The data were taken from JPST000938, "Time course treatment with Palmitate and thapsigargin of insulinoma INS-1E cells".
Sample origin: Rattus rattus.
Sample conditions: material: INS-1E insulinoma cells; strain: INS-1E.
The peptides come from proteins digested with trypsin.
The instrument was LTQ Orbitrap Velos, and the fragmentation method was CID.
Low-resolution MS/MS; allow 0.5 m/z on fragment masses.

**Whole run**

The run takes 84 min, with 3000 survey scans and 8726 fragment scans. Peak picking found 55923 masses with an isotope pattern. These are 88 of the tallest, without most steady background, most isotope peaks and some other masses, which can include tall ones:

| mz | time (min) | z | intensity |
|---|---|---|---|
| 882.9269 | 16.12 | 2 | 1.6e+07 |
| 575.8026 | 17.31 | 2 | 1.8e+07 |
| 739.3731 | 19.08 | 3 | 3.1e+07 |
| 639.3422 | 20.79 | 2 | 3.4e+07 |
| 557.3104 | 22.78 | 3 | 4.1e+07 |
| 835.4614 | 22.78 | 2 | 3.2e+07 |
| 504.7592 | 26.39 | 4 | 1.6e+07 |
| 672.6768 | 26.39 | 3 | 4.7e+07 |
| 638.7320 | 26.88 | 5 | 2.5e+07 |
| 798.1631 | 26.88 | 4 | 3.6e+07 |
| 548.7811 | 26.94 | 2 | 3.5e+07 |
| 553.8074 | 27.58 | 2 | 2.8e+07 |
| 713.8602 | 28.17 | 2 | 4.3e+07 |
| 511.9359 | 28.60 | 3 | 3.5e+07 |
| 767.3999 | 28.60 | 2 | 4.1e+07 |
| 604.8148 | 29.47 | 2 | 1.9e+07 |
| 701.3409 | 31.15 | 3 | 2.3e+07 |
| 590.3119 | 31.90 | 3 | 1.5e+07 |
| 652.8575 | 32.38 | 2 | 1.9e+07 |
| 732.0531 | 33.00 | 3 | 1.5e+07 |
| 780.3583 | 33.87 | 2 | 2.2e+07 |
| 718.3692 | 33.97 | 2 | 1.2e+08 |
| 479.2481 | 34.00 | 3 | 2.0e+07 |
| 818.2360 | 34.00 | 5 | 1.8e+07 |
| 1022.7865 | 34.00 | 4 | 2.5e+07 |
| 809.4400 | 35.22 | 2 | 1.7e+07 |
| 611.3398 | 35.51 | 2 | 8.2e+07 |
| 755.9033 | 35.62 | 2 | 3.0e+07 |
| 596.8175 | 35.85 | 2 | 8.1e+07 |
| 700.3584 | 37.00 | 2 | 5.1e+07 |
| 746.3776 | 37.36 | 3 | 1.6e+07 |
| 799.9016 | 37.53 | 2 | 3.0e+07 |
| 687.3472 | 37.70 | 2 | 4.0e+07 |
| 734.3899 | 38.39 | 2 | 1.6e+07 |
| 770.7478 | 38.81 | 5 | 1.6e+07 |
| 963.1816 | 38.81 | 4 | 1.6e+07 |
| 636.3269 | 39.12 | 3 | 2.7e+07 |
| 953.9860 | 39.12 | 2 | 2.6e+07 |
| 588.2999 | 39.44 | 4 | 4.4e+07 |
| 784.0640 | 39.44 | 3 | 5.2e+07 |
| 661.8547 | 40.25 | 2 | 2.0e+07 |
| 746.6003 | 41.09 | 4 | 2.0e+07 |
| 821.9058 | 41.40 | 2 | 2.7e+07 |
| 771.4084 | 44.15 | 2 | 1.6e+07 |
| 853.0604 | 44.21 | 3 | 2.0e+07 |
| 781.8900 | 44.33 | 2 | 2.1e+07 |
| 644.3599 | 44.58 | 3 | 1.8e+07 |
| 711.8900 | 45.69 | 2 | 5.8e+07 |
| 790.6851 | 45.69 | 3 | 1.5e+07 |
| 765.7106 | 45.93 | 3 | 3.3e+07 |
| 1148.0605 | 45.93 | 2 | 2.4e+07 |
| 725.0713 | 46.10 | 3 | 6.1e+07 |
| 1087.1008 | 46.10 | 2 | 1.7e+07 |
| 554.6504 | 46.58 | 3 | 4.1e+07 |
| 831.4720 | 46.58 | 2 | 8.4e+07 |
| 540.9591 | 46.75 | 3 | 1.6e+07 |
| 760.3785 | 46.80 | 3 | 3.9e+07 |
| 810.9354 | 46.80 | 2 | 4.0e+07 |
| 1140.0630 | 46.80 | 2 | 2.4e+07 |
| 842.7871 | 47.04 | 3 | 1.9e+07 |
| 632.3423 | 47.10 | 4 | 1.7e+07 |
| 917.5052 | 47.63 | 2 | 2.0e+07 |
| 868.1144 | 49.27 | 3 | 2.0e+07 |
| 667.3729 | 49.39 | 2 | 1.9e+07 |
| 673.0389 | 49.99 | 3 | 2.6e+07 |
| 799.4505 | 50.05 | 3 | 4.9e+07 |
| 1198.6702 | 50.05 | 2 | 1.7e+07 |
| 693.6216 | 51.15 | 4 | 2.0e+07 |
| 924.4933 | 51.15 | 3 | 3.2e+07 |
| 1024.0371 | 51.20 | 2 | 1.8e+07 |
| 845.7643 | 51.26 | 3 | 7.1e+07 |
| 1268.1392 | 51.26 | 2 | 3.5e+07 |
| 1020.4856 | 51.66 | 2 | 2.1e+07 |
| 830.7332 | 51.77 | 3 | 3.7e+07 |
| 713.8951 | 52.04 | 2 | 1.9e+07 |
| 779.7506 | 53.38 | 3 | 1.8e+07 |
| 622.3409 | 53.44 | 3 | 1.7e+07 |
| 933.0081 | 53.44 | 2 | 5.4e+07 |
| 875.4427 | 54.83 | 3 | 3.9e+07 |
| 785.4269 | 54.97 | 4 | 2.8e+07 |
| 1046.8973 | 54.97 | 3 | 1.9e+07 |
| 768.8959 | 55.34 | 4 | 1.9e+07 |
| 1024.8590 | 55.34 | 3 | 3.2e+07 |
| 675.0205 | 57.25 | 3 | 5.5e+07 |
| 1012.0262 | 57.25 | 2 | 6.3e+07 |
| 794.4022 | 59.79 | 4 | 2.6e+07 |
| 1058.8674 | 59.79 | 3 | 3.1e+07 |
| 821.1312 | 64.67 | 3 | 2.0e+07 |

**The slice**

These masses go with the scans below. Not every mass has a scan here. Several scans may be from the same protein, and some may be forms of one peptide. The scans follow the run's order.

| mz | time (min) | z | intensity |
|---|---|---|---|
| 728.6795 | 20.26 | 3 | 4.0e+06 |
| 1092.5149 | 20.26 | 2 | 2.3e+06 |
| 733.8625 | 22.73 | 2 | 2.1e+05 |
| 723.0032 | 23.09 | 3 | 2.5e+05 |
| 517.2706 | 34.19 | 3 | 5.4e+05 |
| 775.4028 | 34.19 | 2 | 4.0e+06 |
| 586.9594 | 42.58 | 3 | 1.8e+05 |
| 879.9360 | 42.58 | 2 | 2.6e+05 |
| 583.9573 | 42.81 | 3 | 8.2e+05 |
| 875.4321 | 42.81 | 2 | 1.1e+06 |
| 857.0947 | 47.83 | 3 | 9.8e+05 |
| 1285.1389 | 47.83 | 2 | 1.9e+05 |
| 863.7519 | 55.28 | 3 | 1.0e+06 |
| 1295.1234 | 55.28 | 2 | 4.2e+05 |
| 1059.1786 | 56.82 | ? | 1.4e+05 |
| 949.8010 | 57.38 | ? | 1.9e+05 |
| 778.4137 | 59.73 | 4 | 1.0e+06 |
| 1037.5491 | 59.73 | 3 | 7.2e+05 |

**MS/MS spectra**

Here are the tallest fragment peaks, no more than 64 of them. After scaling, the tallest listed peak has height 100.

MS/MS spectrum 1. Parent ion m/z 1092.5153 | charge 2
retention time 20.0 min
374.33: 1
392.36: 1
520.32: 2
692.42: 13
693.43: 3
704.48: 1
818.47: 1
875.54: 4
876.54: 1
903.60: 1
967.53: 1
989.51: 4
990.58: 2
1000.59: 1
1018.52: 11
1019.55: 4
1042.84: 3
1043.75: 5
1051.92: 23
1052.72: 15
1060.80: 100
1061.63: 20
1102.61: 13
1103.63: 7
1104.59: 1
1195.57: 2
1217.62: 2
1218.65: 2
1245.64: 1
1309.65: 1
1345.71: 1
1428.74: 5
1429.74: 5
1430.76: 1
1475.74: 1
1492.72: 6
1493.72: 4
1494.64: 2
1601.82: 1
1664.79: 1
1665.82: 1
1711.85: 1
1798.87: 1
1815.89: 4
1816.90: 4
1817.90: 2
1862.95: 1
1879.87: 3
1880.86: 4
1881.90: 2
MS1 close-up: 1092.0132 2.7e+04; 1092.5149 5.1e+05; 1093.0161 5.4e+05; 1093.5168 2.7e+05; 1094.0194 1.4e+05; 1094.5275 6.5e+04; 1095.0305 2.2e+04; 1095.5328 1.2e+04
Interpretation: (+304.21)-SQGDM(+15.99)QDLNGNNQSVTR [90%]
Protein: Signal transducer and activator of transcription 3 (Stat3, P52631, Rattus norvegicus)
Peak identities:
520.32 → b2
692.42 → b4
693.43 → b4 M+1
818.47 → y7
875.54 → y8
876.54 → y8 M+1
967.53 → b6
989.51 → y9
990.58 → y9 M+1
1102.61 → y10
1103.63 → y10 M+1
1195.57 → b8
1217.62 → y11
1218.65 → y11 M+1
1309.65 → b9
1492.72 → y13
1493.72 → y13 M+1
1880.86 → a15

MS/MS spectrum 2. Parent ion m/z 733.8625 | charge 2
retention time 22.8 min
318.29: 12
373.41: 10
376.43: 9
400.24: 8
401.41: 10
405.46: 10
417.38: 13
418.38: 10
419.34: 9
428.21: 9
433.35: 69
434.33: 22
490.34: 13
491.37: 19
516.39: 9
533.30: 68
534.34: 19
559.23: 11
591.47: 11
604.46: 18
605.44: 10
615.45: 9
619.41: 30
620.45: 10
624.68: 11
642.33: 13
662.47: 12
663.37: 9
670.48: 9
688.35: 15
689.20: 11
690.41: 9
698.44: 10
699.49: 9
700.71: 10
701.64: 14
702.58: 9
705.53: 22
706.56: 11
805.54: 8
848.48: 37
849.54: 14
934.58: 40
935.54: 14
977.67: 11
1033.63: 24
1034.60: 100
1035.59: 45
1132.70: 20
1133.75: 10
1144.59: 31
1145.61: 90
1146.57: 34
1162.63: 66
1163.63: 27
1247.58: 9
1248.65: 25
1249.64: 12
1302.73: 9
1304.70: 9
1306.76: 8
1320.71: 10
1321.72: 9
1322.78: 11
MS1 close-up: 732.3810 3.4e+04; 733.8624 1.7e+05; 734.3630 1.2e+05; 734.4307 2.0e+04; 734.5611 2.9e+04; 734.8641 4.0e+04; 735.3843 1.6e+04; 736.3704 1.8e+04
Interpretation: (+304.21)-QGEDAEVVC(+57.02)R [98%]
Protein: Neural cell adhesion molecule 2 (Ncam2, Q6RKB3, Rattus norvegicus)
Peak identities:
405.46 → a1
433.35 → b1
434.33 → y3
490.34 → b2
516.39 → y4-NH3
533.30 → y4
534.34 → y4 M+1
591.47 → a3
619.41 → b3
620.45 → b3 M+1
662.47 → y5
805.54 → b5
848.48 → y7
849.54 → y7 M+1
934.58 → b6
935.54 → b6 M+1
977.67 → y8
1033.63 → b7
1034.60 → y9
1035.59 → y9 M+1
1132.70 → b8
1133.75 → b8 M+1

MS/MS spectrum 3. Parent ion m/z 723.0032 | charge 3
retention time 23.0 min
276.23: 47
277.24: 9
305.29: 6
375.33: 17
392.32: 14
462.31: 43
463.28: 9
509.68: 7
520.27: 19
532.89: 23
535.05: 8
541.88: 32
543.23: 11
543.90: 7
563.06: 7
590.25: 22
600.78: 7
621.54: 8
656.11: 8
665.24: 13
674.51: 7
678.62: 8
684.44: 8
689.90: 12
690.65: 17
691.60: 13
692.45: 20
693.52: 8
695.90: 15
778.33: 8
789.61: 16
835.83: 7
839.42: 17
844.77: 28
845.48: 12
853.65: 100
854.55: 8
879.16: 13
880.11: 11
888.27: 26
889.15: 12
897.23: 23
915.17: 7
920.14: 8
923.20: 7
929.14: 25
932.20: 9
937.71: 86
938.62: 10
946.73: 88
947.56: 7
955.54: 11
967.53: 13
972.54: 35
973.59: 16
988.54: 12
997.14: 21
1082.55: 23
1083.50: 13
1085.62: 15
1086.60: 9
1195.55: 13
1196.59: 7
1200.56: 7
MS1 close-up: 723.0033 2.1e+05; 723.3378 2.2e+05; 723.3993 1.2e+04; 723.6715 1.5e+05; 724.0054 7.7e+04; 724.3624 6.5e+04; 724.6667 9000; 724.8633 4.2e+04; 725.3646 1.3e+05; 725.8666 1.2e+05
Interpretation: (+304.21)-SQGDM(+15.99)QDLNGN(-17.03)NQSVTR [25%]; alternatively (+304.21)-SQGDM(+15.99)QDLNGNN(-17.03)QSVTR [25%]; alternatively (+304.21)-SQGDM(+15.99)QDLN(-17.03)GNNQSVTR [25%]
The fragments leave the site open.
Protein: Signal transducer and activator of transcription 3 (Stat3, P52631, Rattus norvegicus), if the peptide is right
Peak identities (best match):
276.23 → y2
375.33 → y3
392.32 → b1
462.31 → y4
463.28 → y4 M+1
520.27 → b2
541.88 → b7++
543.23 → y10++
590.25 → y5
600.78 → y11++
674.51 → b4-H2O
692.45 → b4
693.52 → b4 M+1
789.61 → b12++
839.42 → b5
853.65 → b13++
897.23 → b14++
937.71 → b15-H2O++
946.73 → b15++
955.54 → y9-NH3
967.53 → b6
972.54 → y9
973.59 → y9 M+1
997.14 → b16++
1082.55 → b7
1083.50 → b7 M+1
1085.62 → y10
1086.60 → y10 M+1
1195.55 → b8
1196.59 → b8 M+1
1200.56 → y11

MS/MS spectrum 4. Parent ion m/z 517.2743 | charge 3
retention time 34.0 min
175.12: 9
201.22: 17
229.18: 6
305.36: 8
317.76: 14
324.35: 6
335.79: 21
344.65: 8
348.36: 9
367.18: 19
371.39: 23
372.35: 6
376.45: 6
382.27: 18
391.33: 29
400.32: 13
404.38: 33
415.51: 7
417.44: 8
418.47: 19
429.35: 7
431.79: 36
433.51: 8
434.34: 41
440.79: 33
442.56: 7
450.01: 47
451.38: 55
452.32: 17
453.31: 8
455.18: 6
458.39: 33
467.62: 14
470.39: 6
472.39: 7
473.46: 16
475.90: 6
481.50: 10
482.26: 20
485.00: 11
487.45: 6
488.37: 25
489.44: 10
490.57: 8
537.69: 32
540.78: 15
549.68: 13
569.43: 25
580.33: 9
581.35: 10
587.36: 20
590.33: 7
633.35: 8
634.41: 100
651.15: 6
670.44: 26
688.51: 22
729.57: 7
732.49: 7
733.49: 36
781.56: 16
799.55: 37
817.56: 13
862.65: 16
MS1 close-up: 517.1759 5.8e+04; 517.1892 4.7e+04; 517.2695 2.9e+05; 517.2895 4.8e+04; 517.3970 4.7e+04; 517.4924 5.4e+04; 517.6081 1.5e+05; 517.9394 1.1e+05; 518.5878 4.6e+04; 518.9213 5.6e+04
Interpretation: (+304.21)-EAEVETESPVR [90%]
Protein: peptidylprolyl isomerase (Fkbp11, A6KCA2, Rattus norvegicus)
Peak identities:
175.12 → y1
335.79 → y6-H2O++
371.39 → y3
372.35 → y3 M+1
400.32 → y7-H2O++
431.79 → b5++
434.34 → b1
458.39 → y4
473.46 → b6-H2O++
482.26 → b6++
487.45 → b2-H2O
569.43 → y5-H2O
581.35 → b8-H2O++
587.36 → y5
590.33 → b8++
634.41 → b3
670.44 → y6-H2O
688.51 → y6 or b10++
733.49 → b4
817.56 → y7
862.65 → b5

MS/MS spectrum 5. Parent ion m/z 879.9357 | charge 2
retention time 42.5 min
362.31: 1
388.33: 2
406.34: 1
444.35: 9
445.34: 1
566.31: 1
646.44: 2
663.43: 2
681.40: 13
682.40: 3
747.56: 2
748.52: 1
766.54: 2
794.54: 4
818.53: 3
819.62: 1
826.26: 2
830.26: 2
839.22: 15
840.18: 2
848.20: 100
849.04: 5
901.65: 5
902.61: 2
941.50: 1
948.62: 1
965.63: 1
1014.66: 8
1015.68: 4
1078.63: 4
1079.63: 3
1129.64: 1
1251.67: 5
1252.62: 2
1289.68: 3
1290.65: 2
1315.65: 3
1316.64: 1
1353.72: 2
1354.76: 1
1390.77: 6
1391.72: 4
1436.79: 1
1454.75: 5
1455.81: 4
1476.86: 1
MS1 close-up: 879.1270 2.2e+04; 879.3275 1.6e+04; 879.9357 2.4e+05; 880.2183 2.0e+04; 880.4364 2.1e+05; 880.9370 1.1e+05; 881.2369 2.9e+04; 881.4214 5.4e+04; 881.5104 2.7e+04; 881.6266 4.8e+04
Interpretation: (+304.21)-TC(+57.02)DIM(+15.99)ATSDVLGR [99%]
Protein: Elongation factor-like GTPase 1 (Efl1, A6JCK4, Rattus norvegicus)
Peak identities:
406.34 → b1
444.35 → y4
445.34 → y4 M+1
681.40 → b3
682.40 → b3 M+1
766.54 → a4
794.54 → b4
818.53 → y8
819.62 → y8 M+1
1078.63 → y10
1079.63 → y10 M+1
1315.65 → b9
1316.64 → b9 M+1
1353.72 → y12
1354.76 → y12 M+1

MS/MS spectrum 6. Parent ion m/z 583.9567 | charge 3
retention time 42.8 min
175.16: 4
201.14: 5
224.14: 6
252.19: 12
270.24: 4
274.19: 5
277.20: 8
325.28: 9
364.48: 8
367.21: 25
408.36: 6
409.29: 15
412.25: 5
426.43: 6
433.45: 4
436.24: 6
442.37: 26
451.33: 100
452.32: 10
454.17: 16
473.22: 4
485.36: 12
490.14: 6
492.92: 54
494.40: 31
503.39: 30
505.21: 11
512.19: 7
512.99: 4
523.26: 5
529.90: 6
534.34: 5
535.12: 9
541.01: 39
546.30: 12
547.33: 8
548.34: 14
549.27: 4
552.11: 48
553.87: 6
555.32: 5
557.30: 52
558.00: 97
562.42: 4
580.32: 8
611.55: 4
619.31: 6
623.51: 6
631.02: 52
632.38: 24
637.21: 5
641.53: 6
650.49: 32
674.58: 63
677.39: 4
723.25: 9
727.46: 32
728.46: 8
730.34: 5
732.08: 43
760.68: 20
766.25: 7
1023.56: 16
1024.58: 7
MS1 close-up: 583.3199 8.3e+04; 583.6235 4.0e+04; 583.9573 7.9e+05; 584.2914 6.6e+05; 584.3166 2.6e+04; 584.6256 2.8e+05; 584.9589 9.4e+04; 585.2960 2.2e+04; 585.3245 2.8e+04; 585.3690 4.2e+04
Interpretation: (+42.01)-STGDSFETRFEK(+304.21) [99%]
Protein: Rho-associated protein kinase 1 (Rock1, Q63644, Rattus norvegicus)
Peak identities:
364.48 → y3++
442.37 → y4++
451.33 → y1
452.32 → y1 M+1
490.14 → b5
492.92 → y5++
503.39 → b9-H2O++
512.19 → b9++
541.01 → y11+++
548.34 → y6-H2O++
557.30 → y6++
562.42 → y2-H2O
580.32 → y2
619.31 → b6-H2O
631.02 → y7++
637.21 → b6
650.49 → b11++
674.58 → y8++
727.46 → y3
728.46 → y3 M+1
732.08 → y9++
760.68 → y10++
766.25 → b7
1023.56 → b9
1024.58 → b9 M+1

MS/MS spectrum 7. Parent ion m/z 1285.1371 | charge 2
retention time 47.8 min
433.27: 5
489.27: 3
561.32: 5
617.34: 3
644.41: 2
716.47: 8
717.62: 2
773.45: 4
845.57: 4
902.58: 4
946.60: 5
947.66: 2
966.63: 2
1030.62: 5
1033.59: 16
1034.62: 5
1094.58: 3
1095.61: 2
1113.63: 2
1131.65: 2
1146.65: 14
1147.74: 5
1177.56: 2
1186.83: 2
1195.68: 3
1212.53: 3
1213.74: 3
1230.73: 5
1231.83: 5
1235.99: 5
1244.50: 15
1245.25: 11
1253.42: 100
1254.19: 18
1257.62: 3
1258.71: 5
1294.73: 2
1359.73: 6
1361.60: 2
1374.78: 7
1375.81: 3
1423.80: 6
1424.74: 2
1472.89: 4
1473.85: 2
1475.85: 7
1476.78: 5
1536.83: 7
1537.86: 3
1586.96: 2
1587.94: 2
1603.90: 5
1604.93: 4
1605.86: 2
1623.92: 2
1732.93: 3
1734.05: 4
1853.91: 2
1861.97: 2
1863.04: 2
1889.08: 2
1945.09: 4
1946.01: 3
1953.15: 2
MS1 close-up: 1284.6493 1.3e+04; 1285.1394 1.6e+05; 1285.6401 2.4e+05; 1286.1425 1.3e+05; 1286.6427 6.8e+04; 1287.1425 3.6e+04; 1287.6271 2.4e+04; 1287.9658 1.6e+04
Interpretation: (+304.21)-QQM(+15.99)EEQTVELSTEVQSLNR [99%]
Protein: DNA repair protein RAD50 (Rad50, Q9JIL8, Rattus norvegicus)
Peak identities:
433.27 → b1
489.27 → y4
561.32 → b2
617.34 → y5
716.47 → y6
717.62 → y6 M+1
845.57 → y7
946.60 → y8
947.66 → y8 M+1
966.63 → b5
1033.59 → y9
1034.62 → y9 M+1
1094.58 → b6
1095.61 → b6 M+1
1146.65 → y10
1147.74 → y10 M+1
1177.56 → b7-H2O
1195.68 → b7
1257.62 → y11-H2O
1258.71 → y11-NH3
1294.73 → b8
1374.78 → y12
1375.81 → y12 M+1
1423.80 → b9
1424.74 → b9 M+1
1475.85 → y13
1476.78 → y13 M+1
1536.83 → b10
1537.86 → b10 M+1
1586.96 → y14-NH3
1587.94 → y14-NH3 M+1
1603.90 → y14
1604.93 → y14 M+1
1623.92 → b11
1732.93 → y15
1734.05 → y15 M+1
1853.91 → b13
1861.97 → y16
1863.04 → y16 M+1

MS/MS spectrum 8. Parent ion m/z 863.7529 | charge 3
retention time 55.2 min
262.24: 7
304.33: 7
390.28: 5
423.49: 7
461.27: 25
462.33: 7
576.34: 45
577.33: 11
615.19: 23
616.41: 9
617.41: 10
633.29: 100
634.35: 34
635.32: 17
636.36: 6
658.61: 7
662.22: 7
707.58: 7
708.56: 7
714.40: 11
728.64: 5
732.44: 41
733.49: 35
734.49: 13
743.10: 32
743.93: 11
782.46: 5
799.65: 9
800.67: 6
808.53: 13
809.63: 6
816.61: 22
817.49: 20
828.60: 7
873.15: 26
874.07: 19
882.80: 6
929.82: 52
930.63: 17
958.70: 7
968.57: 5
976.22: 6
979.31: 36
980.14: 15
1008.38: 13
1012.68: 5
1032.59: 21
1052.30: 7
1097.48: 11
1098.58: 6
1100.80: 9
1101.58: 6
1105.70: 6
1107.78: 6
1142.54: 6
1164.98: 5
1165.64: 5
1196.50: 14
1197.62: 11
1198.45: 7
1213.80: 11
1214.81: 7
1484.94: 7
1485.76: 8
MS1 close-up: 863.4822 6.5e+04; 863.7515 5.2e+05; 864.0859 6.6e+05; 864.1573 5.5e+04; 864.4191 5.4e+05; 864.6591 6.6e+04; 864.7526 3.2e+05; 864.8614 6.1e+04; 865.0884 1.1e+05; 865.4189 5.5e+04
Interpretation: (+304.21)-QM(+15.99)EVC(+57.02)EVC(+57.02)GAFLIVGDAQSR [99%]
Protein: Luc7-like protein (Luc7l3, D3ZFB2, Rattus norvegicus)
Peak identities:
262.24 → y2
390.28 → y3
423.49 → y8++
461.27 → y4
462.33 → y4 M+1
576.34 → y5
577.33 → y5 M+1
617.41 → y12++
633.29 → y6
634.35 → y6 M+1
714.40 → y7-H2O
732.44 → y7
743.10 → b10++
808.53 → b4
809.63 → b4 M+1
816.61 → b11++
873.15 → b12++
929.82 → b13++
958.70 → y9
968.57 → b5
979.31 → b14++
1097.48 → b6
1098.58 → b6 M+1
1100.80 → b17++
1105.70 → y10
1196.50 → b7
1197.62 → b7 M+1

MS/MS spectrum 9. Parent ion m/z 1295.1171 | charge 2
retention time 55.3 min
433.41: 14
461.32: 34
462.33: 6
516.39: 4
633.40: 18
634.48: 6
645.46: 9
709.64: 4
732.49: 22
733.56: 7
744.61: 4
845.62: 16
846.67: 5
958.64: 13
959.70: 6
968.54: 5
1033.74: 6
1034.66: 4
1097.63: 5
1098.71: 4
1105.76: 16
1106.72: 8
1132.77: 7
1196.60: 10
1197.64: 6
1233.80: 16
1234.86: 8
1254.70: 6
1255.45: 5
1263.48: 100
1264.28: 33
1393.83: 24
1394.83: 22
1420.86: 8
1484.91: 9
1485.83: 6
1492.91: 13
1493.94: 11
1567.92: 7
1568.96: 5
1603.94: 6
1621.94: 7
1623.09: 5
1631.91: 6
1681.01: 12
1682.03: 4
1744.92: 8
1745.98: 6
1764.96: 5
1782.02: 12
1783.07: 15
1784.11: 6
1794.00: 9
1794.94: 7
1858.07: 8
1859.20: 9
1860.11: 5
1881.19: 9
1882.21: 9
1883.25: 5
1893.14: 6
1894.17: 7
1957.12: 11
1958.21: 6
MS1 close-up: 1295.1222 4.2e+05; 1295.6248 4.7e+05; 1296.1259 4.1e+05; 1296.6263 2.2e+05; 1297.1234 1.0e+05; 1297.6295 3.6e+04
The same neutral mass as scan 8, in a different charge state and at about the same time. Shared peaks include scan 8's b5, b6, b7, y4, y6, y7, y9 and y10.
Interpretation: (+304.21)-QM(+15.99)EVC(+57.02)EVC(+57.02)GAFLIVGDAQSR [99%]
Protein: Luc7-like protein (Luc7l3, D3ZFB2, Rattus norvegicus)
Peak identities:
433.41 → b1
461.32 → y4
462.33 → y4 M+1
633.40 → y6
634.48 → y6 M+1
709.64 → b3
732.49 → y7
733.56 → y7 M+1
845.62 → y8
846.67 → y8 M+1
958.64 → y9
959.70 → y9 M+1
968.54 → b5
1097.63 → b6
1098.71 → b6 M+1
1105.76 → y10
1106.72 → y10 M+1
1196.60 → b7
1197.64 → b7 M+1
1233.80 → y12
1234.86 → y12 M+1
1393.83 → y13
1394.83 → y13 M+1
1484.91 → b10
1485.83 → b10 M+1
1492.91 → y14
1493.94 → y14 M+1
1621.94 → y15
1623.09 → y15 M+1
1631.91 → b11
1744.92 → b12
1745.98 → b12 M+1
1764.96 → y16-NH3
1782.02 → y16
1783.07 → y16 M+1
1858.07 → b13
1859.20 → b13 M+1
1881.19 → y17
1882.21 → y17 M+1
1957.12 → b14
1958.21 → b14 M+1

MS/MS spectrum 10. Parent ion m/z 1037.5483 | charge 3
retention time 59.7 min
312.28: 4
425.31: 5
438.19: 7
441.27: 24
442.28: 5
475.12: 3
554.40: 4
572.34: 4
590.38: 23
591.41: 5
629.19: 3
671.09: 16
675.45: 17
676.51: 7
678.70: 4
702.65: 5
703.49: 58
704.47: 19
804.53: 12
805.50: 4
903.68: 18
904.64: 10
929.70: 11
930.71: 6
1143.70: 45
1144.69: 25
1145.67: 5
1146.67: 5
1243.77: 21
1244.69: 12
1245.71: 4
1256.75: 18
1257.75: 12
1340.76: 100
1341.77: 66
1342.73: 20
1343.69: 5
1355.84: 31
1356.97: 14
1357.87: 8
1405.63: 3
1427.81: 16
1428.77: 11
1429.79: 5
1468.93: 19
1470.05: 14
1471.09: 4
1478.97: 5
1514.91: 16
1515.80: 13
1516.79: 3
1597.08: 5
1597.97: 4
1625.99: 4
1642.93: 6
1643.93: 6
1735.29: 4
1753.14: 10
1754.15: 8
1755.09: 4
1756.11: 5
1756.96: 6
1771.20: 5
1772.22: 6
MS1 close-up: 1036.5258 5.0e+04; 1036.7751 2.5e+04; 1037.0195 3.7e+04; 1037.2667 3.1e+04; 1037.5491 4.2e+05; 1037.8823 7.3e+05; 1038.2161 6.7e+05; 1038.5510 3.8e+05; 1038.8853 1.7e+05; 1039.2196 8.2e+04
Interpretation: (+304.21)-GLDIPEVDLVIQSSPPQDVESYIHR [99%]
Protein: RNA helicase (Ddx50, D3ZG48, Rattus norvegicus)
Peak identities:
312.28 → y2
425.31 → y3
590.38 → b3
591.41 → b3 M+1
671.09 → y11++
675.45 → y5
676.51 → y5 M+1
703.49 → b4
704.47 → b4 M+1
804.53 → y6
805.50 → y6 M+1
903.68 → y7
904.64 → y7 M+1
929.70 → b6
930.71 → b6 M+1
1143.70 → b8
1144.69 → b8 M+1
1243.77 → y10
1244.69 → y10 M+1
1256.75 → b9
1257.75 → b9 M+1
1340.76 → y11
1341.77 → y11 M+1
1355.84 → b10
1356.97 → b10 M+1
1427.81 → y12
1428.77 → y12 M+1
1468.93 → b11 or b24++
1514.91 → y13
1515.80 → y13 M+1
1597.08 → b12
1597.97 → b12 M+1
1642.93 → y14
1643.93 → y14 M+1
1753.14 → b14-H2O
1754.15 → b14-H2O M+1
1771.20 → b14
1772.22 → b14 M+1

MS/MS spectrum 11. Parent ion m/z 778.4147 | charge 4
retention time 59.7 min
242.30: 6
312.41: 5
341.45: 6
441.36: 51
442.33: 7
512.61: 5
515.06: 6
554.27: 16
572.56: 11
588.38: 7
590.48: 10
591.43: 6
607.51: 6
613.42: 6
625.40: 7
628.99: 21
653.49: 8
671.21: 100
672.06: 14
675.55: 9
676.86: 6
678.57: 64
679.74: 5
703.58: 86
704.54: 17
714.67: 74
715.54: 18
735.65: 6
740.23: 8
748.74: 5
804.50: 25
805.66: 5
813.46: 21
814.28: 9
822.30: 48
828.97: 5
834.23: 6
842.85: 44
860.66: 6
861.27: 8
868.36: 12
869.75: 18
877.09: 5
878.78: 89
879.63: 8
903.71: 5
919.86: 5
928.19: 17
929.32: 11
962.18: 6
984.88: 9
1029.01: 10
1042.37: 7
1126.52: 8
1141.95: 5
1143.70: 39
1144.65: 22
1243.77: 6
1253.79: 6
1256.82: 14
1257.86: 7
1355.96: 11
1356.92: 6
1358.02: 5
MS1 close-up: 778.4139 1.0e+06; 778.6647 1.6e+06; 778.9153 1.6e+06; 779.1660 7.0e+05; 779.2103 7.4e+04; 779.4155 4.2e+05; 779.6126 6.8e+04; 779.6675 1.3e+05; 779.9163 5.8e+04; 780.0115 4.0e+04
The same neutral mass as scan 10, in a different charge state and at about the same time. Recurring here: scan 10's b8, b9, b10, y2, y6, y7, y10 and y11++.
Interpretation: (+304.21)-GLDIPEVDLVIQSSPPQDVESYIHR [99%]
Protein: RNA helicase (Ddx50, D3ZG48, Rattus norvegicus)
Peak identities:
312.41 → y2
572.56 → b8++ or b3-H2O
588.38 → y4
590.48 → b3
628.99 → b9++
671.21 → y11++
675.55 → y5 or a4
678.57 → b10++
703.58 → b4
704.54 → b4 M+1
714.67 → y12++
804.50 → y6
805.66 → y6 M+1
822.30 → y14++
842.85 → b13++
869.75 → y15-H2O++
877.09 → b14-H2O++
878.78 → y15++
903.71 → y7
928.19 → y16++
984.88 → y17++
1042.37 → y18++
1143.70 → b8
1144.65 → b8 M+1
1243.77 → y10
1256.82 → b9
1257.86 → b9 M+1
1355.96 → b10
1356.92 → b10 M+1

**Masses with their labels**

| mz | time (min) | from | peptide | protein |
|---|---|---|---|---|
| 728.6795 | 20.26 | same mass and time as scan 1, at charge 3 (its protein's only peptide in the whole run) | (+304.21)-SQGDM(+15.99)QDLNGNNQSVTR | Stat3 (rests on one peptide) |
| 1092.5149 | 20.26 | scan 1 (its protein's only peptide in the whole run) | (+304.21)-SQGDM(+15.99)QDLNGNNQSVTR | Stat3 (rests on one peptide) |
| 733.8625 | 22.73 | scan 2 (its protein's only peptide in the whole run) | (+304.21)-QGEDAEVVC(+57.02)R | Ncam2 (rests on one peptide) |
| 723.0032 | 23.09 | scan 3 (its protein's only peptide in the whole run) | (+304.21)-SQGDM(+15.99)QDLNGN(-17.03)NQSVTR (only a guess) | Stat3, if the peptide is right (rests on one peptide) |
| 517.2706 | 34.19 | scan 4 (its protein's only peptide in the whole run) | (+304.21)-EAEVETESPVR | Fkbp11 (rests on one peptide) |
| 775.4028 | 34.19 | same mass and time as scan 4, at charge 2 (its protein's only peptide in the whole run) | (+304.21)-EAEVETESPVR | Fkbp11 (rests on one peptide) |
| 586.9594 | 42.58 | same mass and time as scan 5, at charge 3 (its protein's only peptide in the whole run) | (+304.21)-TC(+57.02)DIM(+15.99)ATSDVLGR | Efl1 (rests on one peptide) |
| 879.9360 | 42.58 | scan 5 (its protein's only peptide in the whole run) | (+304.21)-TC(+57.02)DIM(+15.99)ATSDVLGR | Efl1 (rests on one peptide) |
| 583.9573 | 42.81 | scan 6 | (+42.01)-STGDSFETRFEK(+304.21) | Rock1 |
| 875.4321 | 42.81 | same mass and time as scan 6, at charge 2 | (+42.01)-STGDSFETRFEK(+304.21) | Rock1 |
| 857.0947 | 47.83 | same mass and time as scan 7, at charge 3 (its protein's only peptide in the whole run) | (+304.21)-QQM(+15.99)EEQTVELSTEVQSLNR | Rad50 (rests on one peptide) |
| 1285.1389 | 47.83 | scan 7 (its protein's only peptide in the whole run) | (+304.21)-QQM(+15.99)EEQTVELSTEVQSLNR | Rad50 (rests on one peptide) |
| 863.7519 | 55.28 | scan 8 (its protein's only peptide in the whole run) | (+304.21)-QM(+15.99)EVC(+57.02)EVC(+57.02)GAFLIVGDAQSR | Luc7l3 (rests on one peptide) |
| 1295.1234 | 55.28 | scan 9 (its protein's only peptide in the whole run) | (+304.21)-QM(+15.99)EVC(+57.02)EVC(+57.02)GAFLIVGDAQSR | Luc7l3 (rests on one peptide) |
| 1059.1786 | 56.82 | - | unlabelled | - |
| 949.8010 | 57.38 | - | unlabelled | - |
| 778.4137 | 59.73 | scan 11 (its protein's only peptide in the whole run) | (+304.21)-GLDIPEVDLVIQSSPPQDVESYIHR | Ddx50 (rests on one peptide) |
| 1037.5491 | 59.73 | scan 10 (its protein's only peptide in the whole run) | (+304.21)-GLDIPEVDLVIQSSPPQDVESYIHR | Ddx50 (rests on one peptide) |